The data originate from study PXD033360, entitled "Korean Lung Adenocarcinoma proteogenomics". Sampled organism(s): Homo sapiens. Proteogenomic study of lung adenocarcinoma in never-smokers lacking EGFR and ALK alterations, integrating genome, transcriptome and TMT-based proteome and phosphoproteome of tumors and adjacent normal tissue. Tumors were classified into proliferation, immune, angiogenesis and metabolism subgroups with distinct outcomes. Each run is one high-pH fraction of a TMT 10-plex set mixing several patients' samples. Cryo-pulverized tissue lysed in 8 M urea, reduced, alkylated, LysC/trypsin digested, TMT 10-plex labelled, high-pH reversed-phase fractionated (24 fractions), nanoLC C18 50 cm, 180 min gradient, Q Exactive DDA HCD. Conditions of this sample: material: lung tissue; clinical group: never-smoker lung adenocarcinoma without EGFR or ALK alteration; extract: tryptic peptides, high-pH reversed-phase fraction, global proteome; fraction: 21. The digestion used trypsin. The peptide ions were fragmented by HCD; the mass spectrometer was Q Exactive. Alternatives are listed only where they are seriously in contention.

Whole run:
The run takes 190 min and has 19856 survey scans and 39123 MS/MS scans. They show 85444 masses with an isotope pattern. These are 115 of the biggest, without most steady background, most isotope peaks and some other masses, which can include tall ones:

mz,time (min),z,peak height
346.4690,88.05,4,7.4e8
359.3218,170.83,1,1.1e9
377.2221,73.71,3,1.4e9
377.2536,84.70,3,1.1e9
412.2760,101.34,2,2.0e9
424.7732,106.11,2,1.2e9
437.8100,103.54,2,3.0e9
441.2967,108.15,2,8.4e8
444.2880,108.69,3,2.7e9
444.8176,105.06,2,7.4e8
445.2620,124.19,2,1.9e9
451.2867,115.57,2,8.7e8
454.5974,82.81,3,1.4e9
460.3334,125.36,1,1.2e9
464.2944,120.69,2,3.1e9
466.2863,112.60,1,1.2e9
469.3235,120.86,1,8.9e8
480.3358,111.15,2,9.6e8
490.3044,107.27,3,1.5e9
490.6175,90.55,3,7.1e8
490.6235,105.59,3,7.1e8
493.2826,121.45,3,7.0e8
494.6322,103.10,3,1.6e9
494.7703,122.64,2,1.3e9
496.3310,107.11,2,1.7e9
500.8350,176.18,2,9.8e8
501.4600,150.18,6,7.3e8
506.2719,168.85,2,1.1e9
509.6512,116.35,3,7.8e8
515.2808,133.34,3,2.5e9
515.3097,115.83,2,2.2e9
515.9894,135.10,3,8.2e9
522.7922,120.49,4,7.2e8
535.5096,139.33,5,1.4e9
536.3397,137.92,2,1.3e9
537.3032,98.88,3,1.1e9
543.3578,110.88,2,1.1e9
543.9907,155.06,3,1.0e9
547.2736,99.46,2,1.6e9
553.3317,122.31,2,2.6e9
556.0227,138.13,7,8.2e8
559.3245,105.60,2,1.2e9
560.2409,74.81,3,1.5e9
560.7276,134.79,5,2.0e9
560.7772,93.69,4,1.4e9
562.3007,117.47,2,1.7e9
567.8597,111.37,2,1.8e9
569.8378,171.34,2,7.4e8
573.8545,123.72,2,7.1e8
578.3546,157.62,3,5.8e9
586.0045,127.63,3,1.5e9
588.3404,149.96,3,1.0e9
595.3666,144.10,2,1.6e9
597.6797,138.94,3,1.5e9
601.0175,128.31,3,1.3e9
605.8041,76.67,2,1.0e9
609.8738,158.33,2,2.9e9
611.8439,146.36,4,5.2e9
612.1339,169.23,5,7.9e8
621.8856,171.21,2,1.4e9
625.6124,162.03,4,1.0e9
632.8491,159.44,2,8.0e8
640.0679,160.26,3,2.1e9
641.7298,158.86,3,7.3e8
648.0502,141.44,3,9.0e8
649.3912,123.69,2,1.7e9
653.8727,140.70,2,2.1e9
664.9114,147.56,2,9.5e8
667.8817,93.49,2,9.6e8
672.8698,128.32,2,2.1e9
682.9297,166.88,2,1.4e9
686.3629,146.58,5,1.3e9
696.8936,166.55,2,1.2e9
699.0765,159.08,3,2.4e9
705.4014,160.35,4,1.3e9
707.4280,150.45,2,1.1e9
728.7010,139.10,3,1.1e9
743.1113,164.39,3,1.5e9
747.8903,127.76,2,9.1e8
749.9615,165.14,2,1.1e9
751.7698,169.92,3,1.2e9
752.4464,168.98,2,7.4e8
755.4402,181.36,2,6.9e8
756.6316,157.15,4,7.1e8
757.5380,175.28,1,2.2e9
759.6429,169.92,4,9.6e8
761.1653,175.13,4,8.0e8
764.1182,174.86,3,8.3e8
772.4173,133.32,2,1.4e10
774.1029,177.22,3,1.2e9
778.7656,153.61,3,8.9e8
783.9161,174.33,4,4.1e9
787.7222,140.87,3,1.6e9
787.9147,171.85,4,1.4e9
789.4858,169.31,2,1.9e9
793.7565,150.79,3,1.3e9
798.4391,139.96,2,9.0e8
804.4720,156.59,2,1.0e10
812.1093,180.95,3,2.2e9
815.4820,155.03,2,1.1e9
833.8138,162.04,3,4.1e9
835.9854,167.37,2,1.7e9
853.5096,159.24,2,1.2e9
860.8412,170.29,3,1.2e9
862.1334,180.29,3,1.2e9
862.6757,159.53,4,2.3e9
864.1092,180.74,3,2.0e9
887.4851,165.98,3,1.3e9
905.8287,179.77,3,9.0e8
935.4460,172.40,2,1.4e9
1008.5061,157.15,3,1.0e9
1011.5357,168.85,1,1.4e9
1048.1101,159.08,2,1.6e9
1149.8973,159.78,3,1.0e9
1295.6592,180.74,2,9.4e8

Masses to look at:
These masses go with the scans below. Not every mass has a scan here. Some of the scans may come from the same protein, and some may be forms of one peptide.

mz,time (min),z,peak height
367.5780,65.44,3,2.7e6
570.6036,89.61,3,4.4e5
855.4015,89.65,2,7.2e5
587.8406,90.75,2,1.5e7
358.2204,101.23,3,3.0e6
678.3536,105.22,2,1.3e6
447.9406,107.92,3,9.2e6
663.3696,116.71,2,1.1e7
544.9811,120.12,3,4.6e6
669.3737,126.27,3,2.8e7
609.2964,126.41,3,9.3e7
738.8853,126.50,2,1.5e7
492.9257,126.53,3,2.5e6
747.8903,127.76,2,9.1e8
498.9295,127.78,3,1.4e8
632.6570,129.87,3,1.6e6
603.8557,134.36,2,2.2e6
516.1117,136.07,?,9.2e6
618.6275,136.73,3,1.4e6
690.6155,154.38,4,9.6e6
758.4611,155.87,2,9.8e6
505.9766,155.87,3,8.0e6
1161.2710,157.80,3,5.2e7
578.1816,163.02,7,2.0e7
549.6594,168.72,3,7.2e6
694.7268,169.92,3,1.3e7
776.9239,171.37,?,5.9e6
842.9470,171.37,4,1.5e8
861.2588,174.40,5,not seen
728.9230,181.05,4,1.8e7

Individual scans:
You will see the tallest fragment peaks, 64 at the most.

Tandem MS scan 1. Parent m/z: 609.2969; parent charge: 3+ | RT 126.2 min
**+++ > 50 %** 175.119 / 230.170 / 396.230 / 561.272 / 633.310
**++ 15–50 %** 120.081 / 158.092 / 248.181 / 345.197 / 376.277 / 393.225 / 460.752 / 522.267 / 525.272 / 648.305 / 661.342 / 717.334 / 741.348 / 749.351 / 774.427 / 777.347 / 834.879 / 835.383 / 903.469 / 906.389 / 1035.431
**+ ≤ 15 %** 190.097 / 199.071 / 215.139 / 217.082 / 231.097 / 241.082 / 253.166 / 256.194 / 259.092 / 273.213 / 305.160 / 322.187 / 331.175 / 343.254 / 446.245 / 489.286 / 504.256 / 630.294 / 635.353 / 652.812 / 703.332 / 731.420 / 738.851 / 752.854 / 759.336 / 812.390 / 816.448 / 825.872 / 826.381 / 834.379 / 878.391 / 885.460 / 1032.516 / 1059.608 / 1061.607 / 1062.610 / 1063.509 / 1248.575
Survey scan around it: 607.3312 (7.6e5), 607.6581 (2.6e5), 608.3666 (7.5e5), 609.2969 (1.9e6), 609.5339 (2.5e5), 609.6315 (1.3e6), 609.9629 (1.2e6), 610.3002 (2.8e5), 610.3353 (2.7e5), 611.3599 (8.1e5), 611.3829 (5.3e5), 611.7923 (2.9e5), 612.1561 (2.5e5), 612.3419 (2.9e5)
Top hit: [+229.1629]-DTDSEEEIREAFR
Chance of being right: 0.99
Alternative assignments: none
Source protein: Calmodulin-1 (CALM1, P0DP23)
Labelled peaks: {"175.12": "y1 +R", "322.19": "y2 +F", "393.23": "y3 +A", "522.27": "y4 +E", "396.23": "y6^2 +IR", "460.75": "y7^2 +E", "525.27": "y8^2 +E", "633.31": "y10^2 +SE", "741.35": "y12^2 +TD", "345.20": "b1 +[+229.1629]-D", "446.25": "b2 +T", "561.27": "b3 +D", "648.31": "b4 +S", "777.35": "b5 +E", "906.39": "b6 +E", "1035.43": "b7 +E", "652.81": "b9^2 +IR", "717.33": "b10^2 +E", "752.85": "b11^2 +A", "826.38": "b12^2 +F", "158.09": "y1-NH3", "305.16": "y2-NH3", "504.26": "y4-H2O", "661.34": "y5-NH3", "331.18": "y5-NH3^2", "774.43": "y6-NH3", "903.47": "y7-NH3", "1032.52": "y8-NH3", "1248.58": "y10-NH3", "630.29": "b4-H2O", "759.34": "b5-H2O", "749.35": "a5", "878.39": "a6", "199.07": "internal-TD-H2O", "217.08": "internal-TD", "231.10": "internal-EE-CO", "241.08": "internal-EE-H2O", "259.09": "internal-EE", "120.08": "imm(F)", "230.17": "intact tag"}

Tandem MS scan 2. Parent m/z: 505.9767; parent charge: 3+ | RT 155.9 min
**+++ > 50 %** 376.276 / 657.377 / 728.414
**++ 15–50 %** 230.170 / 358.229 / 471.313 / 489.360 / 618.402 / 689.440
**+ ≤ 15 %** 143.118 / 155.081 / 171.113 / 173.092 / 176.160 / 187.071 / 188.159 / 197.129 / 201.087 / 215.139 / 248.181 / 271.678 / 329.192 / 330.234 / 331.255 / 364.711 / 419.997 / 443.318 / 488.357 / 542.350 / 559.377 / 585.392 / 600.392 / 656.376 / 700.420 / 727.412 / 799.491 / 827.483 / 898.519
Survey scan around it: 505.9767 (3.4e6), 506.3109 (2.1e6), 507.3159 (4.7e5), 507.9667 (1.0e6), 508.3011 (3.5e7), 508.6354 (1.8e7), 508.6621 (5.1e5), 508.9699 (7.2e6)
Top hit: [+229.1629]-QLADAVAELK[+229.1629]
Chance of being right: 0.99
Alternative assignments: none
Source protein: Tax1-binding protein 1 (TAX1BP1, Q86VP1)
Labelled peaks: {"376.28": "y1 +K[+229.1629]", "489.36": "y2 +L", "618.40": "y3 +E", "689.44": "y4 +A", "358.23": "b1 +[+229.1629]-Q", "471.31": "b2 +L", "542.35": "b3 +A", "657.38": "b4 +D", "728.41": "b5 +A", "827.48": "b6 +V", "898.52": "b7 +A", "600.39": "y3-H2O", "330.23": "a1", "443.32": "a2", "700.42": "a5", "799.49": "a6", "143.12": "internal-AV-CO", "171.11": "internal-AV", "173.09": "internal-AE-CO", "187.07": "internal-AD", "201.09": "internal-AE", "230.17": "intact tag"}

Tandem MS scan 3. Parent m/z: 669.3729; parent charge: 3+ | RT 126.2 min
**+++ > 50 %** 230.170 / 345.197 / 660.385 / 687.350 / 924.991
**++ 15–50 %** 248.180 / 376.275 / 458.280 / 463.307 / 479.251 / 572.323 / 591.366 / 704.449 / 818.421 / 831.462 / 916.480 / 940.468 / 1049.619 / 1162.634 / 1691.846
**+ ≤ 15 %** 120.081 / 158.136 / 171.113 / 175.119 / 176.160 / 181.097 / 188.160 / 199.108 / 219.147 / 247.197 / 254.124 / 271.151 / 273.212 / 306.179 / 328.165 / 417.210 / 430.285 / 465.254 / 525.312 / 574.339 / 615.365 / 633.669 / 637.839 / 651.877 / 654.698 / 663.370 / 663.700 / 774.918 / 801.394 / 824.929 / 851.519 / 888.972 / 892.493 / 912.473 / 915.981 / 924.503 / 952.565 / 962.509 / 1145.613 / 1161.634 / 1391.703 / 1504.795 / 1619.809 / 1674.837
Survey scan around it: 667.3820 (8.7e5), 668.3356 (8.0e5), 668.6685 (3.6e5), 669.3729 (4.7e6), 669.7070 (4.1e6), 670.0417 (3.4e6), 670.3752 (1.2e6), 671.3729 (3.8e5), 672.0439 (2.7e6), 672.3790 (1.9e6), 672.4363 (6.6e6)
Top hit: [+229.1629]-DINDNRPTFLQSK[+229.1629]
Chance of being right: 0.99
Alternative assignments: none
Source protein: Cadherin-17 (CDH17, Q12864)
Labelled peaks: {"376.28": "y1 +K[+229.1629]", "463.31": "y2 +S", "591.37": "y3 +Q", "704.45": "y4 +L", "851.52": "y5 +F", "952.57": "y6 +T", "1049.62": "y7 +P", "525.31": "y7^2", "660.39": "y9^2 +NR", "774.92": "y11^2 +ND", "831.46": "y12^2 +I", "345.20": "b1 +[+229.1629]-D", "458.28": "b2 +I", "572.32": "b3 +N", "687.35": "b4 +D", "801.39": "b5 +N", "479.25": "b6^2 +R", "574.34": "y3-NH3", "651.88": "y9-NH3^2", "940.47": "b6-NH3", "430.29": "a2", "663.37": "precursor-H2O^3", "663.70": "precursor-NH3^3", "171.11": "internal-PT-CO", "181.10": "internal-PT-H2O", "199.11": "internal-PT", "271.15": "internal-NR", "120.08": "imm(F)", "230.17": "intact tag"}

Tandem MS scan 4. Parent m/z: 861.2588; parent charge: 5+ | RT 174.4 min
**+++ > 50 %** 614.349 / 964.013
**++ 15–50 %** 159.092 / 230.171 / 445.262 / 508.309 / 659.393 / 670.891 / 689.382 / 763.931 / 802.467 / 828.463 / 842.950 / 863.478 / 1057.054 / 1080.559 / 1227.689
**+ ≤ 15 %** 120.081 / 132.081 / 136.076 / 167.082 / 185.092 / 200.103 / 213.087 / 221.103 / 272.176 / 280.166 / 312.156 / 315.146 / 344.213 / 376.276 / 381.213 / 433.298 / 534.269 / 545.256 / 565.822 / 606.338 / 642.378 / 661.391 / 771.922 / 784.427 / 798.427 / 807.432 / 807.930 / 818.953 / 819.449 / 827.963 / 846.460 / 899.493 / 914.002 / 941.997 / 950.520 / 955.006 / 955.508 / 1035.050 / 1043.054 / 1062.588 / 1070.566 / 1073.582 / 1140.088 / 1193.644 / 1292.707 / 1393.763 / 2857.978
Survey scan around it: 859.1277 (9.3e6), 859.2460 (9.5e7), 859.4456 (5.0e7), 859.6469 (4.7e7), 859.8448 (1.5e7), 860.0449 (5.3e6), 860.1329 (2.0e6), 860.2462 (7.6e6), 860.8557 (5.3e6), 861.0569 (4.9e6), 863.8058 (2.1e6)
Top hit: [+229.1629]-NTPFLYDLVM[+15.9949]THALEWPSLTAQWLPDVTRPEGK[+229.1629] at M+2
Chance of being right: 0.90
Alternative assignments: [+229.1629]-NTPFLYDLVMTHALEW[+15.9949]PSLTAQWLPDVTRPEGK[+229.1629] at M+2, probability 0.05
Source protein: Histone-binding protein RBBP4 (RBBP4, Q09028)
Labelled peaks under the best match: {"376.28": "y1 +K[+229.1629]", "433.30": "y2 +G", "659.39": "y4 +PE", "508.31": "y7^2 +VTR", "565.82": "y8^2 +D", "1227.69": "y9 +P", "614.35": "y9^2", "670.89": "y10^2 +L", "763.93": "y11^2 +W", "827.96": "y12^2 +Q", "863.48": "y13^2 +A", "914.00": "y14^2 +T", "1062.59": "y17^2 +PSL", "344.21": "b1 +[+229.1629]-N", "445.26": "b2 +T", "689.38": "b4 +PF", "802.47": "b5 +L", "1080.56": "b7 +YD", "1193.64": "b8 +L", "1292.71": "b9 +V", "818.95": "y12-H2O^2", "819.45": "y12-NH3^2", "661.39": "a4", "167.08": "internal-PS-H2O", "185.09": "internal-PS", "200.10": "internal-AQ", "213.09": "internal-PD", "312.16": "internal-PDV", "315.15": "internal-QW", "120.08": "imm(F)", "136.08": "imm(Y)", "159.09": "imm(W)", "230.17": "intact tag", "828.46": "y12^2 M+1"}

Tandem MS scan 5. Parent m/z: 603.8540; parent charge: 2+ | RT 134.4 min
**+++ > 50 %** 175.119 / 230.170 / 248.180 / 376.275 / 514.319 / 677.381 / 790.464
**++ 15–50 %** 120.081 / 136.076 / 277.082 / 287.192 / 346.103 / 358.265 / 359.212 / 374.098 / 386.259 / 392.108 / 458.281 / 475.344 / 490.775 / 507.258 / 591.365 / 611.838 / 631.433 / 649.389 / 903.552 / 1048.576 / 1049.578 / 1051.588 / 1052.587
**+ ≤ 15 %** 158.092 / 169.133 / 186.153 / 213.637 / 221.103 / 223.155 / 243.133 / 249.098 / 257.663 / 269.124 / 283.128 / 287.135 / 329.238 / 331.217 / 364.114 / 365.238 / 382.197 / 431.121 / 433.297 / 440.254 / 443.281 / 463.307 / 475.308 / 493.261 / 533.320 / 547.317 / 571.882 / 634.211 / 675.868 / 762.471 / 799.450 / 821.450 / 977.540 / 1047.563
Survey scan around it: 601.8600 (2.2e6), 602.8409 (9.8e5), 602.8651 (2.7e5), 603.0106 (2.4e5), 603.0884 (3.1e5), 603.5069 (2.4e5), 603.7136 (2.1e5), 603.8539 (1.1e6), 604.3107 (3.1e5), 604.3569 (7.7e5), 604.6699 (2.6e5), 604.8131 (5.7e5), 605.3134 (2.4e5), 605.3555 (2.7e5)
Top hit: [+229.1629]-GVQYLIER
Chance of being right: 0.99
Alternative assignments: none
Source protein: IQ motif and SEC7 domain-containing protein 1 (IQSEC1, Q6DN90)
Labelled peaks: {"175.12": "y1 +R", "821.45": "y6", "287.19": "b1 +[+229.1629]-G", "386.26": "b2 +V", "514.32": "b3 +Q", "677.38": "b4 +Y", "790.46": "b5 +L", "903.55": "b6 +I", "158.09": "y1-NH3", "287.14": "y2-NH3", "358.27": "a2", "649.39": "a4", "762.47": "a5", "136.08": "imm(Y)", "230.17": "intact tag"}

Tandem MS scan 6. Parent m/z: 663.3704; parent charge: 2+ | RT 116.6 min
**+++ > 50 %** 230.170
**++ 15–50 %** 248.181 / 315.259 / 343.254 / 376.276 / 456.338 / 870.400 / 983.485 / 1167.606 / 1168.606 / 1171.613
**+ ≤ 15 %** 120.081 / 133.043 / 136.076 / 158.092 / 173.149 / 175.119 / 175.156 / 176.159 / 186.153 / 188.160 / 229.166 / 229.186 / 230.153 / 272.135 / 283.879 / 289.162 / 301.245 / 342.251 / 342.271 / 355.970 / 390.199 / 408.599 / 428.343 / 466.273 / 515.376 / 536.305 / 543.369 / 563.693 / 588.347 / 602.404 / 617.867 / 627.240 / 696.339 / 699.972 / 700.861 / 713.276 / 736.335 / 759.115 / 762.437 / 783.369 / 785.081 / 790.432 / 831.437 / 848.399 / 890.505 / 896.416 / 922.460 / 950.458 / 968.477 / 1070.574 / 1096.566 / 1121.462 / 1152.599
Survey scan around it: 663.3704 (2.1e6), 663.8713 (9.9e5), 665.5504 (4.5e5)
Top hit: [+229.1629]-ILSSC[+57.0215]C[+57.0215]K[+229.1629]
Chance of being right: 0.99
Alternative assignments: none
Source protein: Syntaxin-binding protein 2 (STXBP2, Q15833)
Labelled peaks: {"376.28": "y1 +K[+229.1629]", "536.31": "y2 +C[+57.0215]", "696.34": "y3 +C[+57.0215]", "783.37": "y4 +S", "870.40": "y5 +S", "983.49": "y6 +L", "343.25": "b1 +[+229.1629]-I", "456.34": "b2 +L", "543.37": "b3 +S", "790.43": "b5 +SC[+57.0215]", "950.46": "b6 +C[+57.0215]", "315.26": "a1", "428.34": "a2", "515.38": "a3", "762.44": "a5", "133.04": "imm(C(cam))", "230.17": "intact tag"}

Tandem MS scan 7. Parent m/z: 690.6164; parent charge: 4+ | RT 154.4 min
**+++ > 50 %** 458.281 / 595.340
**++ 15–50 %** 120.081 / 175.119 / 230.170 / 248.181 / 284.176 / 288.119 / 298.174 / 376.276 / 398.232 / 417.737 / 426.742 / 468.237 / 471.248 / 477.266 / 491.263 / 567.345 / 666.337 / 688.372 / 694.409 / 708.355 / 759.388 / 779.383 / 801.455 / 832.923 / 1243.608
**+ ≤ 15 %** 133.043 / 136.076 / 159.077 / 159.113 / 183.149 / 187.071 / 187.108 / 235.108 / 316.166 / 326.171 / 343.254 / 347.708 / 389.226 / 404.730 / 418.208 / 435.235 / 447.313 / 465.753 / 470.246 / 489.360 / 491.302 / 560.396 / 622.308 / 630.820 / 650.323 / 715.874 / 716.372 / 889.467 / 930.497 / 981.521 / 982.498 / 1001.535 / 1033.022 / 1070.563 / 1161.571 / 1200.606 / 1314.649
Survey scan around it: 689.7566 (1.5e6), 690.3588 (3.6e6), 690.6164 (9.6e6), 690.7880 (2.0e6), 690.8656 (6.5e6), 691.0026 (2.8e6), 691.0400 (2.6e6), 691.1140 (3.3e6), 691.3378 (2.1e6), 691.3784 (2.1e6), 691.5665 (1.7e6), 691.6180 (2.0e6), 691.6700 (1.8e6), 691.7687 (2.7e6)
Top hit: [+229.1629]-IDHVTGEIFSVAPLDREAGSPYR at M+1
Chance of being right: 0.99
Alternative assignments: none
Source protein: Cadherin-17 (CDH17, Q12864)
Labelled peaks: {"175.12": "y1 +R", "435.24": "y3 +PY", "650.32": "y6 +AGS", "468.24": "y8^2 +RE", "630.82": "y11^2 +PLD", "666.34": "y12^2 +A", "715.87": "y13^2 +V", "759.39": "y14^2 +S", "832.92": "y15^2 +F", "889.47": "y16^2 +I", "982.50": "y18^2 +GE", "1033.02": "y19^2 +T", "343.25": "b1 +[+229.1629]-I", "458.28": "b2 +D", "595.34": "b3 +H", "298.17": "b3^2", "694.41": "b4 +V", "347.71": "b4^2", "398.23": "b5^2 +T", "426.74": "b6^2 +G", "981.52": "b7 +E", "491.26": "b7^2", "418.21": "y3-NH3", "1243.61": "y11-NH3", "622.31": "y11-NH3^2", "1314.65": "y12-NH3", "389.23": "b5-H2O^2", "417.74": "b6-H2O^2", "567.35": "a3", "159.08": "internal-TG", "159.11": "internal-SV-CO", "187.07": "internal-GE", "187.11": "internal-SV", "235.11": "internal-FS", "288.12": "internal-TGE", "326.17": "internal-PLD", "120.08": "imm(F)", "136.08": "imm(Y)", "230.17": "intact tag", "716.37": "y13^2 M+1"}

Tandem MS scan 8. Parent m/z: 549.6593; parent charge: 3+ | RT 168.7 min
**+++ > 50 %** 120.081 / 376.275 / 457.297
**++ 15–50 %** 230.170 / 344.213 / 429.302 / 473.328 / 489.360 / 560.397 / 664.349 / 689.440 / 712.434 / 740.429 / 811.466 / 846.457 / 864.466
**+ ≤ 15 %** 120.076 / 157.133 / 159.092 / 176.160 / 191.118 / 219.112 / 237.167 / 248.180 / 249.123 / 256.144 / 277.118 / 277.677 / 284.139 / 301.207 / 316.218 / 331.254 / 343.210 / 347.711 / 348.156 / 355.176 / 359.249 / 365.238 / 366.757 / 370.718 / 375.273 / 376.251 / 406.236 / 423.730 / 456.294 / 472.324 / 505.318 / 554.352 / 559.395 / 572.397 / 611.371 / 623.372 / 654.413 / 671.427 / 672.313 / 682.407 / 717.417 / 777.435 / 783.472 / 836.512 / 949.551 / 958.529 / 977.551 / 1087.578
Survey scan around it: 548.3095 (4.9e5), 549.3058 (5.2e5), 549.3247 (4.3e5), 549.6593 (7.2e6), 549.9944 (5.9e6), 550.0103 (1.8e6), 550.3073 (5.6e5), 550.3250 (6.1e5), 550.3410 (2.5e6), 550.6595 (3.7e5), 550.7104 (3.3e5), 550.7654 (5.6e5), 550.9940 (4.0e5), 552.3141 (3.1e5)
Top hit: [+229.1629]-NIPWAFEAIK[+229.1629]
Chance of being right: 0.99
Alternative assignments: none
Source protein: Protein mono-ADP-ribosyltransferase PARP4 (PARP4, Q9UKK3)
Labelled peaks: {"376.28": "y1 +K[+229.1629]", "489.36": "y2 +I", "560.40": "y3 +A", "689.44": "y4 +E", "836.51": "y5 +F", "344.21": "b1 +[+229.1629]-N", "457.30": "b2 +I", "554.35": "b3 +P", "740.43": "b4 +W", "811.47": "b5 +A", "958.53": "b6 +F", "1087.58": "b7 +E", "359.25": "y1-NH3", "671.43": "y4-H2O", "316.22": "a1", "429.30": "a2", "712.43": "a4", "783.47": "a5", "191.12": "internal-AF-CO", "219.11": "internal-AF", "249.12": "internal-FE-CO", "256.14": "internal-PW-CO", "277.12": "internal-FE", "284.14": "internal-PW", "348.16": "internal-AFE", "355.18": "internal-PWA", "120.08": "imm(F)", "159.09": "imm(W)", "230.17": "intact tag"}
Probable second peptide in the scan: [+229.1629]-ATFDISLVVPK[+229.1629] (3+, m/z 550.01): y2 473.33, y3 572.40, b4 664.35, b5 777.44, b6 864.47, b7 977.55

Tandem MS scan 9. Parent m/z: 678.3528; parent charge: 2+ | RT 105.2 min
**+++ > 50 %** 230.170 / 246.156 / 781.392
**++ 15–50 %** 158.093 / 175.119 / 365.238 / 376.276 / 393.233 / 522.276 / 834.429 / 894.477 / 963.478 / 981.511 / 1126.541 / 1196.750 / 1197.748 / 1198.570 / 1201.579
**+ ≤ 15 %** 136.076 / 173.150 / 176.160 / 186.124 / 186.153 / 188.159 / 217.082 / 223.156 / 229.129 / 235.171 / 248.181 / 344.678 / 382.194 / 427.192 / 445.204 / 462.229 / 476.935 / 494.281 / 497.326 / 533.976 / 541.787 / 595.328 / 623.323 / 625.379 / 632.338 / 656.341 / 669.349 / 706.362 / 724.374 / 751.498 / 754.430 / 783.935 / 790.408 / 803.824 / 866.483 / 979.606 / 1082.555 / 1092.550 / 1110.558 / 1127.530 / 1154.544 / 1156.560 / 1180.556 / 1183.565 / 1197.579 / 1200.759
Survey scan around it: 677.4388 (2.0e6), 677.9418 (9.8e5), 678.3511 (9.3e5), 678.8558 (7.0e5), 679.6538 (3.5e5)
Top hit: [+229.1629]-YETTGLSEAR
Chance of being right: 0.99
Alternative assignments: none
Source protein: Syntaxin-binding protein 2 (STXBP2, Q15833)
Labelled peaks: {"175.12": "y1 +R", "246.16": "y2 +A", "462.23": "y4 +SE", "632.34": "y6 +GL", "834.43": "y8 +TT", "963.48": "y9 +E", "393.23": "b1 +[+229.1629]-Y", "522.28": "b2 +E", "623.32": "b3 +T", "724.37": "b4 +T", "781.39": "b5 +G", "894.48": "b6 +L", "981.51": "b7 +S", "1110.56": "b8 +E", "158.09": "y1-NH3", "229.13": "y2-NH3", "445.20": "y4-NH3", "706.36": "b4-H2O", "1092.55": "b8-H2O", "365.24": "a1", "494.28": "a2", "595.33": "a3", "866.48": "a6", "1082.56": "a8", "669.35": "precursor-H2O^2", "217.08": "internal-SE", "136.08": "imm(Y)", "230.17": "intact tag"}

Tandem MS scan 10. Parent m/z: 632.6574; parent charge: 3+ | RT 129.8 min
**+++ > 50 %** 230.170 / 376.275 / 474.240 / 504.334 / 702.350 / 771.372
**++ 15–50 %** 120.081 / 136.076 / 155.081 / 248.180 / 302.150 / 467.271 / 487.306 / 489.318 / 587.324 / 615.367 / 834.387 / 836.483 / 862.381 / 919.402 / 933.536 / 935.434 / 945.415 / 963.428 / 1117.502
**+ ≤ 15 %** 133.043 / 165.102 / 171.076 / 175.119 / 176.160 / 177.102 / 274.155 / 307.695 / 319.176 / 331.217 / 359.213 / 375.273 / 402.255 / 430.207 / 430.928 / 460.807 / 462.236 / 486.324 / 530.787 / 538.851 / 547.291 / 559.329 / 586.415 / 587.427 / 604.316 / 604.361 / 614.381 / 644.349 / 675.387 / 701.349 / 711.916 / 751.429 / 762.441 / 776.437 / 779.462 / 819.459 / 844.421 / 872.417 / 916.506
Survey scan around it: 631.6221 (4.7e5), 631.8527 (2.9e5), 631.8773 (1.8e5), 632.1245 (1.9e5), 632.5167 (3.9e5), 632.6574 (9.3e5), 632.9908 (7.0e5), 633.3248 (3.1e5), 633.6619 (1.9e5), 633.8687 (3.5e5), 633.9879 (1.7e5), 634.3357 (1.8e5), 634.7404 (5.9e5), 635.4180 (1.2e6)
Top hit: [+229.1629]-EDLDC[+57.0215]TPGFQQK[+229.1629]
Chance of being right: 0.99
Alternative assignments: none
Source protein: Cadherin-13 (CDH13, P55290)
Labelled peaks: {"376.28": "y1 +K[+229.1629]", "504.33": "y2 +Q", "779.46": "y4 +FQ", "836.48": "y5 +G", "933.54": "y6 +P", "467.27": "y6^2", "359.21": "b1 +[+229.1629]-E", "474.24": "b2 +D", "587.32": "b3 +L", "702.35": "b4 +D", "862.38": "b5 +C[+57.0215]", "963.43": "b6 +T", "1117.50": "b8 +PG", "486.32": "y2-H2O", "487.31": "y2-NH3", "614.38": "y3-H2O", "615.37": "y3-NH3", "762.44": "y4-NH3", "819.46": "y5-NH3", "916.51": "y6-NH3", "945.42": "b6-H2O", "331.22": "a1", "559.33": "a3", "834.39": "a5", "935.43": "a6", "155.08": "internal-PG", "302.15": "internal-PGF", "430.21": "internal-PGFQ", "120.08": "imm(F)", "133.04": "imm(C(cam))", "230.17": "intact tag"}

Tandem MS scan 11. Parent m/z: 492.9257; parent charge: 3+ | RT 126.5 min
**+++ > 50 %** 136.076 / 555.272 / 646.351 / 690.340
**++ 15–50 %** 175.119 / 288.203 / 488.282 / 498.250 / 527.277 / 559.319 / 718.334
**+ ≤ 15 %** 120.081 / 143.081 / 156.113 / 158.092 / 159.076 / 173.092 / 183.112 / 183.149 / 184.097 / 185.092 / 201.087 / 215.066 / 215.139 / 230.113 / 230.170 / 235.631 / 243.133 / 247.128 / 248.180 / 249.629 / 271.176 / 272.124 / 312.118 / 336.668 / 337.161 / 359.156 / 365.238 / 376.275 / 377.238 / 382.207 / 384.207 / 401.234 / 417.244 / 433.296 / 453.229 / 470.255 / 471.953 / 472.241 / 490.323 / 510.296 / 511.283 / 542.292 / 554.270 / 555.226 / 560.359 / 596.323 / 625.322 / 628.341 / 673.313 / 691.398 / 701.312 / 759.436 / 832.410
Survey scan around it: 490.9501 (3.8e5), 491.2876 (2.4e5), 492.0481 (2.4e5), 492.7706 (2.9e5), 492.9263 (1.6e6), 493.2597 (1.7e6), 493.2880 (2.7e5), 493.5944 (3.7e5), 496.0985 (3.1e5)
Top hit: [+229.1629]-D[-18.0106]GNGYISAAELR
Chance of being right: 0.85
Alternative assignments: none
Source protein: Calmodulin-1 (CALM1, P0DP23)
Labelled peaks: {"175.12": "y1 +R", "288.20": "y2 +L", "417.24": "y3 +E", "488.28": "y4 +A", "559.32": "y5 +A", "646.35": "y6 +S", "759.44": "y7 +I", "384.21": "b2 +[+229.1629]-D[-18.0106]G", "498.25": "b3 +N", "555.27": "b4 +G", "718.33": "b5 +Y", "158.09": "y1-NH3", "271.18": "y2-NH3", "542.29": "y5-NH3", "628.34": "y6-H2O", "701.31": "b5-NH3", "470.26": "a3", "527.28": "a4", "690.34": "a5", "143.08": "internal-AA", "159.08": "internal-SA", "173.09": "internal-AE-CO", "201.09": "internal-AE", "215.14": "internal-EL-CO", "230.11": "internal-SAA", "243.13": "internal-EL", "272.12": "internal-AAE", "359.16": "internal-SAAE", "136.08": "imm(Y)", "230.17": "intact tag"}

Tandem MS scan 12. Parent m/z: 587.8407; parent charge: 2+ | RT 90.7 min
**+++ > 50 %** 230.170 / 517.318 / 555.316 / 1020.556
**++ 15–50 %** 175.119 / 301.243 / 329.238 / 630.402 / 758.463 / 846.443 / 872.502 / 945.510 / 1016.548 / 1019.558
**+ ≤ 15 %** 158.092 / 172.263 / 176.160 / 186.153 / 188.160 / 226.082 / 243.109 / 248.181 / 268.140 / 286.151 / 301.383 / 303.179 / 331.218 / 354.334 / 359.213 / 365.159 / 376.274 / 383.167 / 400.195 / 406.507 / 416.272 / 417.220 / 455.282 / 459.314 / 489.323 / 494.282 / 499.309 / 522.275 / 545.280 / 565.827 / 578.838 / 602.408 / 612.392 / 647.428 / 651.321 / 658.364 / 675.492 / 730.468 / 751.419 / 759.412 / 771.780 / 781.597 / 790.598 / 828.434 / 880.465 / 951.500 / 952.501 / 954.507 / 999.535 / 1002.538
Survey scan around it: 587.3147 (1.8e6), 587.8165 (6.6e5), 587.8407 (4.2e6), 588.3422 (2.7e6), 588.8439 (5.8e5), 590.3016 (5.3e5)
Top hit: [+229.1629]-VSTLQNQR
Chance of being right: 0.99
Alternative assignments: none
Source protein: Integrin alpha-M (ITGAM, P11215)
Labelled peaks: {"175.12": "y1 +R", "303.18": "y2 +Q", "417.22": "y3 +N", "545.28": "y4 +Q", "658.36": "y5 +L", "759.41": "y6 +T", "846.44": "y7 +S", "329.24": "b1 +[+229.1629]-V", "416.27": "b2 +S", "517.32": "b3 +T", "630.40": "b4 +L", "758.46": "b5 +Q", "872.50": "b6 +N", "158.09": "y1-NH3", "286.15": "y2-NH3", "400.20": "y3-NH3", "828.43": "y7-H2O", "499.31": "b3-H2O", "612.39": "b4-H2O", "301.24": "a1", "489.32": "a3", "602.41": "a4", "730.47": "a5", "578.84": "precursor-H2O^2", "243.11": "internal-QN", "230.17": "intact tag"}

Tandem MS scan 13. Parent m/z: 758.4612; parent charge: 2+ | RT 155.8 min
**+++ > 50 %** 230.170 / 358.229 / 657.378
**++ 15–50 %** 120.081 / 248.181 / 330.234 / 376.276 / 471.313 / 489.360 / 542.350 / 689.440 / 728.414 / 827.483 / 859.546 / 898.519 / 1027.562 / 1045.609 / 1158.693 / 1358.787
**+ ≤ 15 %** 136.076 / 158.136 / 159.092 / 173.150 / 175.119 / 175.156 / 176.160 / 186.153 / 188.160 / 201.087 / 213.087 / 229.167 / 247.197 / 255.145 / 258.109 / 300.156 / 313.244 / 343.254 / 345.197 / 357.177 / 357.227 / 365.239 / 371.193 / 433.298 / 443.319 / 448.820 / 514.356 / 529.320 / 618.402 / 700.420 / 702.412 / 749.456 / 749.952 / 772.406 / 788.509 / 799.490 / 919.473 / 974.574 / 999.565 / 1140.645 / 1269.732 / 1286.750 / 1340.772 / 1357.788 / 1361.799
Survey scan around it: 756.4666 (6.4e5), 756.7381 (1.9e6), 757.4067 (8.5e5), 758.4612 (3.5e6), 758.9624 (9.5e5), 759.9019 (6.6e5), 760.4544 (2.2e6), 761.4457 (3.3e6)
Same neutral mass as scan 2, at another charge and at about the same time. Shared peaks include scan 2's b4, b5, b6, b7, y1, y2, y3 and y4.
Top hit: [+229.1629]-QLADAVAELK[+229.1629]
Chance of being right: 0.99
Alternative assignments: none
Source protein: Tax1-binding protein 1 (TAX1BP1, Q86VP1)
Labelled peaks: {"376.28": "y1 +K[+229.1629]", "489.36": "y2 +L", "618.40": "y3 +E", "689.44": "y4 +A", "788.51": "y5 +V", "859.55": "y6 +A", "974.57": "y7 +D", "1045.61": "y8 +A", "1158.69": "y9 +L", "358.23": "b1 +[+229.1629]-Q", "471.31": "b2 +L", "542.35": "b3 +A", "657.38": "b4 +D", "728.41": "b5 +A", "827.48": "b6 +V", "898.52": "b7 +A", "1027.56": "b8 +E", "1140.65": "b9 +L", "330.23": "a1", "443.32": "a2", "514.36": "a3", "700.42": "a5", "799.49": "a6", "999.57": "a8", "749.46": "precursor-H2O^2", "749.95": "precursor-NH3^2", "201.09": "internal-AE", "258.11": "internal-ADA", "300.16": "internal-LAD", "357.18": "internal-ADAV", "371.19": "internal-LADA", "230.17": "intact tag"}

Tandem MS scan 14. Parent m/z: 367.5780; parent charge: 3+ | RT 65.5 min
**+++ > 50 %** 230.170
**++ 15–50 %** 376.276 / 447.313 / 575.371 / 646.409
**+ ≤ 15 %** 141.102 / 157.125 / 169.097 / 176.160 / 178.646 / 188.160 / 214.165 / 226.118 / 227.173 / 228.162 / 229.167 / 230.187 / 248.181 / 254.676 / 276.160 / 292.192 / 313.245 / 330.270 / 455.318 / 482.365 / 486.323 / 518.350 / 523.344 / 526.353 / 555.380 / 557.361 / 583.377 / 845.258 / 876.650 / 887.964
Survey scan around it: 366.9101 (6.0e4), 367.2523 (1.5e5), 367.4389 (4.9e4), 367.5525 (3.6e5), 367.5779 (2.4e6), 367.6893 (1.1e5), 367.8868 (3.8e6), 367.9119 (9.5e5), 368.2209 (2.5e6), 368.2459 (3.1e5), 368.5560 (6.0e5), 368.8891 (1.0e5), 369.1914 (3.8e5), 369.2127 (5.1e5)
Top hit: K[+229.1629]PAGAAK[+229.1629]
Chance of being right: 0.80
Alternative assignments: none
Source protein: Histone H1.4 (H1-4, P10412) (or a close relative), if the peptide is right
Labelled peaks: {"376.28": "y1 +K[+229.1629]", "447.31": "y2 +A", "518.35": "y3 +A", "575.37": "y4 +G", "646.41": "y5 +A", "455.32": "b2 +K[+229.1629]P", "228.16": "b2^2", "526.35": "b3 +A", "583.38": "b4 +G", "292.19": "b4^2", "557.36": "y4-H2O", "254.68": "b3-H2O^2", "330.27": "a1", "555.38": "a4", "141.10": "internal-PA-CO", "169.10": "internal-PA", "226.12": "internal-PAG", "230.17": "intact tag"}

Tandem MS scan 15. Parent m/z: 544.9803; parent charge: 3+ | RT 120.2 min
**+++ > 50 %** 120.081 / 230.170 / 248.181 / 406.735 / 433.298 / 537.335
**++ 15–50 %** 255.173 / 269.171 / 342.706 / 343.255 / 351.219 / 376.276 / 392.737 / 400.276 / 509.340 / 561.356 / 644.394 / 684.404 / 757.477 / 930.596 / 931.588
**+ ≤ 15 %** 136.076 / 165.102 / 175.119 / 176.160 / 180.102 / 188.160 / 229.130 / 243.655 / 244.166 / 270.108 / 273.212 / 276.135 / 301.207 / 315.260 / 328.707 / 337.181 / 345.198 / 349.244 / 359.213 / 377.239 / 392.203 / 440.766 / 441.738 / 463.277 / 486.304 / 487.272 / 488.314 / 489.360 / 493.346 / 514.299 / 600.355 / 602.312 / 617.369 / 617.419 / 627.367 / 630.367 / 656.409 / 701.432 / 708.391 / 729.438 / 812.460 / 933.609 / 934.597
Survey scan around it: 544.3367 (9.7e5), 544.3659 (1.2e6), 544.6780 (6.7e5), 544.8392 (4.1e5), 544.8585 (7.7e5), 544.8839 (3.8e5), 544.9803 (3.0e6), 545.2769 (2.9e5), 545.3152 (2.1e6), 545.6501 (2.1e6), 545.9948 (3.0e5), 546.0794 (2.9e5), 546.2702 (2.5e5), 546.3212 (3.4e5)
Top hit: [+229.1629]-IGHFQLM[+15.9949]QGK[+229.1629]
Chance of being right: 0.99
Alternative assignments: none
Source protein: Isovaleryl-CoA dehydrogenase, mitochondrial (IVD, P26440)
Labelled peaks: {"376.28": "y1 +K[+229.1629]", "433.30": "y2 +G", "561.36": "y3 +Q", "708.39": "y4 +M[+15.9949]", "343.26": "b1 +[+229.1629]-I", "400.28": "b2 +G", "537.34": "b3 +H", "269.17": "b3^2", "684.40": "b4 +F", "342.71": "b4^2", "812.46": "b5 +Q", "406.74": "b5^2", "463.28": "b6^2 +L", "644.39": "y4-CH4SO", "757.48": "y5-CH4SO", "315.26": "a1", "509.34": "a3", "656.41": "a4", "276.14": "internal-FQ", "120.08": "imm(F)", "230.17": "intact tag"}

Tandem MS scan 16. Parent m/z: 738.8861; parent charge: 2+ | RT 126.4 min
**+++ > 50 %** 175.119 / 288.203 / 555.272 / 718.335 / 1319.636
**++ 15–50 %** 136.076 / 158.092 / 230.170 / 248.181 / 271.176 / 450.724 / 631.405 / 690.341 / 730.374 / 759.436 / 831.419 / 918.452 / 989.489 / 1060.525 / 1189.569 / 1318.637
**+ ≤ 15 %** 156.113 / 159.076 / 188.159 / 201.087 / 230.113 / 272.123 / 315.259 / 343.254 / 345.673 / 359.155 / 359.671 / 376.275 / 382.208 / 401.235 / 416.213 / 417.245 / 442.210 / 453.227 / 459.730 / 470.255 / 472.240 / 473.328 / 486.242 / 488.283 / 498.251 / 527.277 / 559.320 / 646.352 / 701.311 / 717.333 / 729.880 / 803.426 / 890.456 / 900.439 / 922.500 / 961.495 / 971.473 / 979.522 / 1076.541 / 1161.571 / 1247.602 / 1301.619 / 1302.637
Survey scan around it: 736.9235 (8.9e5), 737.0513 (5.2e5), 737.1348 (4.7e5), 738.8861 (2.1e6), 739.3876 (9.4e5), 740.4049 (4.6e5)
The same neutral mass as scan 11, at another charge and at about the same time. Shared peaks include scan 11's b5, y1, y2, y3, y4, y5, y6 and y7.
Top hit: [+229.1629]-D[-18.0106]GNGYISAAELR
Chance of being right: 0.85
Alternative assignments: none
Source protein: Calmodulin-1 (CALM1, P0DP23)
Labelled peaks: {"175.12": "y1 +R", "288.20": "y2 +L", "417.25": "y3 +E", "488.28": "y4 +A", "559.32": "y5 +A", "646.35": "y6 +S", "759.44": "y7 +I", "922.50": "y8 +Y", "979.52": "y9 +G", "498.25": "b3 +[+229.1629]-D[-18.0106]GN", "555.27": "b4 +G", "718.34": "b5 +Y", "831.42": "b6 +I", "918.45": "b7 +S", "989.49": "b8 +A", "1060.53": "b9 +A", "1189.57": "b10 +E", "158.09": "y1-NH3", "271.18": "y2-NH3", "1076.54": "y10-NH3", "701.31": "b5-NH3", "900.44": "b7-H2O", "971.47": "b8-H2O", "470.26": "a3", "527.28": "a4", "690.34": "a5", "803.43": "a6", "890.46": "a7", "961.50": "a8", "1161.57": "a10", "729.88": "precursor-H2O^2", "730.37": "precursor-NH3^2", "159.08": "internal-SA", "201.09": "internal-AE", "230.11": "internal-SAA", "272.12": "internal-AAE", "359.16": "internal-SAAE", "136.08": "imm(Y)", "230.17": "intact tag"}

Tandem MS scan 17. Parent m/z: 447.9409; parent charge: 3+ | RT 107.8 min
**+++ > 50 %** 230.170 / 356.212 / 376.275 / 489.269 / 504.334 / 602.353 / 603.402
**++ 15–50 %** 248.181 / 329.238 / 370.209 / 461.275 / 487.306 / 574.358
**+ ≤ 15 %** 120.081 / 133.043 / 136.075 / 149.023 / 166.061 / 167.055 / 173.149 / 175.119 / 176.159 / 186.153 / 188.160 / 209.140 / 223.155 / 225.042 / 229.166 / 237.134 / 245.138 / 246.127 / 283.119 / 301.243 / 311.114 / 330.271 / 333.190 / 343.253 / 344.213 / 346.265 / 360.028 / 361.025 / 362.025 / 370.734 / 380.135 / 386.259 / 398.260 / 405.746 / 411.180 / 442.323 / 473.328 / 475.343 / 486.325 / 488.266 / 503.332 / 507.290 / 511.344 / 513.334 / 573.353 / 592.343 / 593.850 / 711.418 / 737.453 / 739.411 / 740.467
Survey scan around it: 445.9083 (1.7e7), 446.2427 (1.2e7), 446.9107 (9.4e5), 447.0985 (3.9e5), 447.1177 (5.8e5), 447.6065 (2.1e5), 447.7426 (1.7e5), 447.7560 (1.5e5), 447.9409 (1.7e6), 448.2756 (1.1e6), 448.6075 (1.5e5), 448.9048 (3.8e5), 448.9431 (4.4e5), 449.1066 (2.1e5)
Top hit: [+229.1629]-VC[+57.0215]LHVQK[+229.1629]
Chance of being right: 0.99
Alternative assignments: none
Source protein: Integrin alpha-M (ITGAM, P11215)
Labelled peaks: {"376.28": "y1 +K[+229.1629]", "504.33": "y2 +Q", "603.40": "y3 +V", "740.47": "y4 +H", "370.73": "y4^2", "507.29": "y6^2 +C[+57.0215]L", "329.24": "b1 +[+229.1629]-V", "489.27": "b2 +C[+57.0215]", "602.35": "b3 +L", "739.41": "b4 +H", "370.21": "b4^2", "486.33": "y2-H2O", "487.31": "y2-NH3", "301.24": "a1", "461.28": "a2", "574.36": "a3", "711.42": "a4", "209.14": "internal-HV-CO", "237.13": "internal-HV", "411.18": "internal-C[+57.0215]LH", "133.04": "imm(C(cam))", "230.17": "intact tag"}

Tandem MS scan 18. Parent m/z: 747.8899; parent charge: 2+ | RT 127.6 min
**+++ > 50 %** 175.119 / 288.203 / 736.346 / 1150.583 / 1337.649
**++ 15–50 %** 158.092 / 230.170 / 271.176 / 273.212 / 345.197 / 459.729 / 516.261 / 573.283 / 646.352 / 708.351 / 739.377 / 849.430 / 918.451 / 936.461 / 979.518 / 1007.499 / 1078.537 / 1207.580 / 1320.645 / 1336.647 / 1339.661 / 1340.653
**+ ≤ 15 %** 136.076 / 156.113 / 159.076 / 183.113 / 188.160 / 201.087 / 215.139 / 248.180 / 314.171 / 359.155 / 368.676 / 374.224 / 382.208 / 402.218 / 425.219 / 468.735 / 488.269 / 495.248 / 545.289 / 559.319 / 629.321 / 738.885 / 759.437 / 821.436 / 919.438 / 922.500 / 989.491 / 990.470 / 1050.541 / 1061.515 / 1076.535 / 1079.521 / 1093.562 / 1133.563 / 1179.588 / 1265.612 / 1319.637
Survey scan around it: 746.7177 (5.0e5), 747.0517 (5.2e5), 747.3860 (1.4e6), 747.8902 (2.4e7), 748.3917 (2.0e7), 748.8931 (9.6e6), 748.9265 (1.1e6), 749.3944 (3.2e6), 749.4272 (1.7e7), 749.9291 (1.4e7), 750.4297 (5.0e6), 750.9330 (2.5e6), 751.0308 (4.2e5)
Compared with scan 16, this peptide measures about 18.01 Da heavier. Recurring here: that scan's y1, y2, y5, y6, y7, y8 and y9. Shifted by that mass: that scan's b3 to 516.26, b4 to 573.28, b5 to 736.35, b6 to 849.43, b7 to 936.46.
Top hit: [+229.1629]-DGNGYISAAELR
Chance of being right: 0.99
Alternative assignments: none
Source protein: Calmodulin-1 (CALM1, P0DP23)
Labelled peaks: {"175.12": "y1 +R", "288.20": "y2 +L", "559.32": "y5 +AAE", "646.35": "y6 +S", "759.44": "y7 +I", "922.50": "y8 +Y", "979.52": "y9 +G", "1093.56": "y10 +N", "1150.58": "y11 +G", "345.20": "b1 +[+229.1629]-D", "402.22": "b2 +G", "516.26": "b3 +N", "573.28": "b4 +G", "736.35": "b5 +Y", "849.43": "b6 +I", "936.46": "b7 +S", "1007.50": "b8 +A", "1078.54": "b9 +A", "1207.58": "b10 +E", "158.09": "y1-NH3", "271.18": "y2-NH3", "629.32": "y6-NH3", "1076.54": "y10-NH3", "1133.56": "y11-NH3", "918.45": "b7-H2O", "919.44": "b7-NH3", "989.49": "b8-H2O", "990.47": "b8-NH3", "1061.52": "b9-NH3", "374.22": "a2", "488.27": "a3", "545.29": "a4", "708.35": "a5", "821.44": "a6", "1050.54": "a9", "1179.59": "a10", "738.89": "precursor-H2O^2", "739.38": "precursor-NH3^2", "159.08": "internal-SA", "201.09": "internal-AE", "314.17": "internal-AEL", "359.16": "internal-SAAE", "136.08": "imm(Y)", "230.17": "intact tag"}

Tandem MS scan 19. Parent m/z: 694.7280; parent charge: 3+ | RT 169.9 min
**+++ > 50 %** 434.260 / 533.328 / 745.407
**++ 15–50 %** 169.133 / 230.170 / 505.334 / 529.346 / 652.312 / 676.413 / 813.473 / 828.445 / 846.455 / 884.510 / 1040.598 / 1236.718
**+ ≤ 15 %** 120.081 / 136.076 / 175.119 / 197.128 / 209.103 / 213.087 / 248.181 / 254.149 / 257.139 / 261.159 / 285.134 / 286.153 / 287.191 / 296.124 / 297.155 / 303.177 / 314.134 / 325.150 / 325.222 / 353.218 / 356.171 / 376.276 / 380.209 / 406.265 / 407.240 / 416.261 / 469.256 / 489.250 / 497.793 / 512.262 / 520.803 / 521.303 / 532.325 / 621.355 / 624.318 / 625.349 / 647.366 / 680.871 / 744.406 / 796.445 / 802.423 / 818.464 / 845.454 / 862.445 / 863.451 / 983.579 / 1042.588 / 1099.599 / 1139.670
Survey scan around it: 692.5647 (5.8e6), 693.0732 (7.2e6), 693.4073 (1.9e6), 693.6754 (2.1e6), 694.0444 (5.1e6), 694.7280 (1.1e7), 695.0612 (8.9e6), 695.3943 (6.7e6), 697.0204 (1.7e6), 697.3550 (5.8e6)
Top hit: [+229.1629]-GFVPDTPVGVAHFLLQR
Chance of being right: 0.99
Alternative assignments: none
Source protein: IQ motif and SEC7 domain-containing protein 1 (IQSEC1, Q6DN90)
Labelled peaks: {"175.12": "y1 +R", "303.18": "y2 +Q", "416.26": "y3 +L", "529.35": "y4 +L", "676.41": "y5 +F", "813.47": "y6 +H", "407.24": "y6^2", "884.51": "y7 +A", "983.58": "y8 +V", "1040.60": "y9 +G", "520.80": "y9^2", "1139.67": "y10 +V", "1236.72": "y11 +P", "287.19": "b1 +[+229.1629]-G", "434.26": "b2 +F", "533.33": "b3 +V", "745.41": "b5 +PD", "846.46": "b6 +T", "1099.60": "b9 +PVG", "286.15": "y2-NH3", "796.45": "y6-NH3", "828.45": "b6-H2O", "406.27": "a2", "505.33": "a3", "818.46": "a6", "169.13": "internal-VP-CO", "197.13": "internal-VP", "209.10": "internal-AH", "213.09": "internal-PD", "254.15": "internal-PVG", "257.14": "internal-HF-CO", "261.16": "internal-FL", "285.13": "internal-HF", "296.12": "internal-PDT-H2O", "314.13": "internal-PDT", "353.22": "internal-PVGV", "356.17": "internal-AHF", "469.26": "internal-AHFL", "120.08": "imm(F)", "230.17": "intact tag", "521.30": "y9^2 M+1"}

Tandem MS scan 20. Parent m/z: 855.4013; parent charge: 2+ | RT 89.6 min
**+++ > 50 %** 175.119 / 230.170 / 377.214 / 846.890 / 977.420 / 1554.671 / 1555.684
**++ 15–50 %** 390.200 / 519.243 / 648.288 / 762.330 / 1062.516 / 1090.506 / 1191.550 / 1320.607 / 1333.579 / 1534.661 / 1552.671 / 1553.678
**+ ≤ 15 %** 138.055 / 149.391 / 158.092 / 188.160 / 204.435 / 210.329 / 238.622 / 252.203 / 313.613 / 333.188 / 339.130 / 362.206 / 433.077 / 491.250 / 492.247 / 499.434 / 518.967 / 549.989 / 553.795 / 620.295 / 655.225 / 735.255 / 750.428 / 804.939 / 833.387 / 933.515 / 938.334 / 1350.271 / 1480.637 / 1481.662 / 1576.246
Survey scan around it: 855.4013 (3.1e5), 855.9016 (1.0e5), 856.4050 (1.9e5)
Top hit: [+229.1629]-C[+57.0215]EENTNLQDTTR
Chance of being right: 0.99
Alternative assignments: none
Source protein: Dedicator of cytokinesis protein 4 (DOCK4, Q8N1I0)
Labelled peaks: {"175.12": "y1 +R", "377.21": "y3 +TT", "492.25": "y4 +D", "620.30": "y5 +Q", "1062.52": "y9", "1191.55": "y10 +E", "1320.61": "y11 +E", "390.20": "b1 +[+229.1629]-C[+57.0215]", "519.24": "b2 +E", "648.29": "b3 +E", "762.33": "b4 +N", "977.42": "b6 +TN", "1090.51": "b7 +L", "1333.58": "b9 +QD", "158.09": "y1-NH3", "362.21": "a1", "491.25": "a2", "846.89": "precursor-NH3^2", "230.17": "intact tag"}

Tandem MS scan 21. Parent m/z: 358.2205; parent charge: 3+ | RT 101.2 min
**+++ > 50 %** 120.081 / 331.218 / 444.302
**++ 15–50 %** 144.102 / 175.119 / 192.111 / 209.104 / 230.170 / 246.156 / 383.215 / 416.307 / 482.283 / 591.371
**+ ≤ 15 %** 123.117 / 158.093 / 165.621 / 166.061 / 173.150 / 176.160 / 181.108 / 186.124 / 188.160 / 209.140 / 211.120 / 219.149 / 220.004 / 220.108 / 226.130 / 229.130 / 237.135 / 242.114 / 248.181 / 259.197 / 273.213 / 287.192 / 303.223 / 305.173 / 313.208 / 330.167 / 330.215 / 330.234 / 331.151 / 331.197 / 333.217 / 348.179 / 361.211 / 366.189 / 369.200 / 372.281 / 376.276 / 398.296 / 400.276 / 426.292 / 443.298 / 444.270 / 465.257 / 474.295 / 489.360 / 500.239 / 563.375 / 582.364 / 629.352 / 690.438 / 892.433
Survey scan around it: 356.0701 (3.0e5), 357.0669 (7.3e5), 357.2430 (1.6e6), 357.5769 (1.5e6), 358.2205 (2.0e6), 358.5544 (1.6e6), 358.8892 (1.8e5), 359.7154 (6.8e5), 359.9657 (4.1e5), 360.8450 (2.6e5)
Top hit: [+229.1629]-TLFVHAR
Chance of being right: 0.99
Alternative assignments: none
Source protein: Cadherin-13 (CDH13, P55290)
Labelled peaks: {"175.12": "y1 +R", "246.16": "y2 +A", "383.22": "y3 +H", "192.11": "y3^2", "482.28": "y4 +V", "629.35": "y5 +F", "331.22": "b1 +[+229.1629]-T", "444.30": "b2 +L", "591.37": "b3 +F", "690.44": "b4 +V", "158.09": "y1-NH3", "229.13": "y2-NH3", "366.19": "y3-NH3", "465.26": "y4-NH3", "426.29": "b2-H2O", "303.22": "a1", "416.31": "a2", "563.38": "a3", "181.11": "internal-HA-CO", "209.10": "internal-HA", "209.14": "internal-VH-CO", "237.14": "internal-VH", "120.08": "imm(F)", "230.17": "intact tag"}

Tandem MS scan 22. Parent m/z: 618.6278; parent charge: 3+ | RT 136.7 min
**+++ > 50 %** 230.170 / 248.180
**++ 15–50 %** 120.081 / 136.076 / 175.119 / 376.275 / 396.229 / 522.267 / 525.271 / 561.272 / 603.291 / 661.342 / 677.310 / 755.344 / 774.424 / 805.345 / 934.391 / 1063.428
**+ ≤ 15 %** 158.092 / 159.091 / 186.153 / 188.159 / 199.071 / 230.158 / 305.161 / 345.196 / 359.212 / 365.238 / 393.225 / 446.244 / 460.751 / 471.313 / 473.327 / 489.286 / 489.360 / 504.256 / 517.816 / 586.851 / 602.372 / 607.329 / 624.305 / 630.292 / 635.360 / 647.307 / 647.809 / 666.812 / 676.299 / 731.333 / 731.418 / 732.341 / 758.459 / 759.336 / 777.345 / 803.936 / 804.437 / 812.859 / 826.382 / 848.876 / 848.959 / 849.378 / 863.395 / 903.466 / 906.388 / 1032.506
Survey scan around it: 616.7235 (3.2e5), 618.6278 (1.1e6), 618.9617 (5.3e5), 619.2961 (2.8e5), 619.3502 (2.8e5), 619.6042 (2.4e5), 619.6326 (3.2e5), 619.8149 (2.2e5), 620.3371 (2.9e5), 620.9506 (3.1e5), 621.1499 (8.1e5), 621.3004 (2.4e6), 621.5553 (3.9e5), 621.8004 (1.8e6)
Relative to scan 1, this peptide measures about 27.99 Da heavier. Recurring here: that scan's b2, b3, y1, y3, y4, y6^2, y7^2 and y8^2. Moved by the same mass, divided by the ion's charge: scan 1's b4 to 676.30, b5 to 805.35, b6 to 934.39, b7 to 1063.43, b9^2 to 666.81.
Top hit: [+229.1629]-DTDS[+27.9949]EEEIREAFR
Chance of being right: 0.90
Alternative assignments: none
Source protein: Calmodulin-1 (CALM1, P0DP23)
Labelled peaks: {"175.12": "y1 +R", "393.23": "y3 +AF", "522.27": "y4 +E", "396.23": "y6^2 +IR", "460.75": "y7^2 +E", "525.27": "y8^2 +E", "647.31": "y10^2 +S[+27.9949]E", "755.34": "y12^2 +TD", "345.20": "b1 +[+229.1629]-D", "446.24": "b2 +T", "561.27": "b3 +D", "676.30": "b4 +S[+27.9949]", "805.35": "b5 +E", "934.39": "b6 +E", "1063.43": "b7 +E", "666.81": "b9^2 +IR", "731.33": "b10^2 +E", "158.09": "y1-NH3", "305.16": "y2-NH3", "504.26": "y4-H2O", "661.34": "y5-NH3", "774.42": "y6-NH3", "903.47": "y7-NH3", "1032.51": "y8-NH3", "777.35": "a5", "906.39": "a6", "120.08": "imm(F)", "230.17": "intact tag", "647.81": "y10^2 M+1"}

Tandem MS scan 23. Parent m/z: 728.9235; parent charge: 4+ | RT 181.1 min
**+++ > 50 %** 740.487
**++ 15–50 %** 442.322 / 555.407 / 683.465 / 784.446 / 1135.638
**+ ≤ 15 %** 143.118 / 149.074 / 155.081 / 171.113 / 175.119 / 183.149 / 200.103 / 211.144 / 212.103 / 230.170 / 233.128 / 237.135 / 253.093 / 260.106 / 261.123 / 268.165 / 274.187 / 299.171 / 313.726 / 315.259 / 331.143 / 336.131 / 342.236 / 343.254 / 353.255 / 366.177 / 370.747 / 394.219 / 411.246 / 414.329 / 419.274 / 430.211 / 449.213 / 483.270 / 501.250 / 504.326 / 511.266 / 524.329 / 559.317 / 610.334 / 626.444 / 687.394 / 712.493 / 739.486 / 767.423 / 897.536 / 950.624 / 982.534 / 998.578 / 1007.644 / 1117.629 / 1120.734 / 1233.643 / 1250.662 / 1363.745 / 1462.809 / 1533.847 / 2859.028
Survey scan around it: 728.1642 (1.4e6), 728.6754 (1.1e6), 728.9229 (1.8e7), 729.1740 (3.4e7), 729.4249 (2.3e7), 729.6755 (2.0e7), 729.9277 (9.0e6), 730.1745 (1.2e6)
Top hit: [+229.1629]-LVLAGGPLGLMQAVLDHTIPYLHVR
Chance of being right: 0.99
Alternative assignments: none
Source protein: Isovaleryl-CoA dehydrogenase, mitochondrial (IVD, P26440)
Labelled peaks: {"175.12": "y1 +R", "274.19": "y2 +V", "411.25": "y3 +H", "524.33": "y4 +L", "687.39": "y5 +Y", "784.45": "y6 +P", "897.54": "y7 +I", "998.58": "y8 +T", "1135.64": "y9 +H", "1250.66": "y10 +D", "1363.75": "y11 +L", "1462.81": "y12 +V", "1533.85": "y13 +A", "767.42": "y13^2", "343.25": "b1 +[+229.1629]-L", "442.32": "b2 +V", "555.41": "b3 +L", "626.44": "b4 +A", "683.47": "b5 +G", "740.49": "b6 +G", "950.62": "b8 +PL", "1007.64": "b9 +G", "1120.73": "b10 +L", "394.22": "y3-NH3", "1117.63": "y9-H2O", "559.32": "y9-H2O^2", "1233.64": "y10-NH3", "315.26": "a1", "414.33": "a2", "712.49": "a6", "143.12": "internal-LG-CO", "155.08": "internal-GP", "171.11": "internal-LG", "183.15": "internal-PL-CO", "200.10": "internal-QA", "211.14": "internal-PL", "212.10": "internal-GGP", "233.13": "internal-PY-CO", "237.14": "internal-HV", "253.09": "internal-DH", "260.11": "internal-MQ", "261.12": "internal-PY", "268.17": "internal-GPL", "299.17": "internal-QAV", "331.14": "internal-MQA", "366.18": "internal-LDH", "430.21": "internal-GLMQ", "511.27": "internal-PYLH", "610.33": "internal-PYLHV", "230.17": "intact tag"}

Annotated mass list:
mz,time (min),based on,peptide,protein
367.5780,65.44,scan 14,K[+229.1629]PAGAAK[+229.1629] (uncertain),"H1-4 (or a close relative), if the peptide is right"
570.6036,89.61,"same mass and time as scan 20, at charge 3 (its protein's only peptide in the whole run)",[+229.1629]-C[+57.0215]EENTNLQDTTR,DOCK4 (rests on one peptide)
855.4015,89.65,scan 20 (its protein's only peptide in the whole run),[+229.1629]-C[+57.0215]EENTNLQDTTR,DOCK4 (rests on one peptide)
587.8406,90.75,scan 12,[+229.1629]-VSTLQNQR,ITGAM
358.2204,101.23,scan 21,[+229.1629]-TLFVHAR,CDH13
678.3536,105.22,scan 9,[+229.1629]-YETTGLSEAR,STXBP2
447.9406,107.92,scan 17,[+229.1629]-VC[+57.0215]LHVQK[+229.1629],ITGAM
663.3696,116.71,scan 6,[+229.1629]-ILSSC[+57.0215]C[+57.0215]K[+229.1629],STXBP2
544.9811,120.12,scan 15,[+229.1629]-IGHFQLM[+15.9949]QGK[+229.1629],IVD
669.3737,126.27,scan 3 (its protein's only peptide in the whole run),[+229.1629]-DINDNRPTFLQSK[+229.1629],CDH17 (rests on one peptide)
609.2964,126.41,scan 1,[+229.1629]-DTDSEEEIREAFR,CALM1
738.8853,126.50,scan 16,[+229.1629]-D[-18.0106]GNGYISAAELR,CALM1
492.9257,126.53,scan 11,[+229.1629]-D[-18.0106]GNGYISAAELR,CALM1
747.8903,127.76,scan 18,[+229.1629]-DGNGYISAAELR,CALM1
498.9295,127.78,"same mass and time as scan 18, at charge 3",[+229.1629]-DGNGYISAAELR,CALM1
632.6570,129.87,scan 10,[+229.1629]-EDLDC[+57.0215]TPGFQQK[+229.1629],CDH13
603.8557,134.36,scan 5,[+229.1629]-GVQYLIER,IQSEC1
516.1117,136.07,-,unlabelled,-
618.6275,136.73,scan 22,[+229.1629]-DTDS[+27.9949]EEEIREAFR,CALM1
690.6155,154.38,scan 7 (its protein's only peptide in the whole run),[+229.1629]-IDHVTGEIFSVAPLDREAGSPYR at M+1,CDH17 (rests on one peptide)
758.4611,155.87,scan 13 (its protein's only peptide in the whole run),[+229.1629]-QLADAVAELK[+229.1629],TAX1BP1 (rests on one peptide)
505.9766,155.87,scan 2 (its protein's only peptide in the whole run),[+229.1629]-QLADAVAELK[+229.1629],TAX1BP1 (rests on one peptide)
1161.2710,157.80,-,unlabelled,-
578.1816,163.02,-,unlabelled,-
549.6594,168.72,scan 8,[+229.1629]-NIPWAFEAIK[+229.1629],PARP4
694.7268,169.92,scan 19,[+229.1629]-GFVPDTPVGVAHFLLQR,IQSEC1
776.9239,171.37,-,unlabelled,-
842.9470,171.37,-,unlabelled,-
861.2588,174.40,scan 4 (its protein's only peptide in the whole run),[+229.1629]-NTPFLYDLVM[+15.9949]THALEWPSLTAQWLPDVTRPEGK[+229.1629] at M+2 (site uncertain),RBBP4 (rests on one peptide)
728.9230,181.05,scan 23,[+229.1629]-LVLAGGPLGLMQAVLDHTIPYLHVR,IVD

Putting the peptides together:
- Scans 1, 11, 16, 18 and 22: 2 peptides of Calmodulin-1 (CALM1, P0DP23). These scans cover residues 79-91 and 96-107 of its 149 residues.
- Scans 3 and 7: 2 peptides of Cadherin-17 (CDH17, Q12864). These scans cover residues 118-130 and 612-634 of its 832 residues.
- Scans 5 and 19: 2 peptides of IQ motif and SEC7 domain-containing protein 1 (IQSEC1, Q6DN90). These scans cover residues 542-566 of its 963 residues.
- Scans 6 and 9: 2 peptides of Syntaxin-binding protein 2 (STXBP2, Q15833). These scans cover residues 40-46 and 266-275 of its 593 residues.
- Scans 10 and 21: 2 peptides of Cadherin-13 (CDH13, P55290). These scans cover residues 23-34 and 93-99 of its 713 residues.
- Scans 12 and 17: 2 peptides of Integrin alpha-M (ITGAM, P11215). These scans cover residues 653-659 and 831-838 of its 1152 residues.
- Scans 15 and 23: 2 peptides of Isovaleryl-CoA dehydrogenase, mitochondrial (IVD, P26440). These scans cover residues 288-312 and 319-328 of its 426 residues.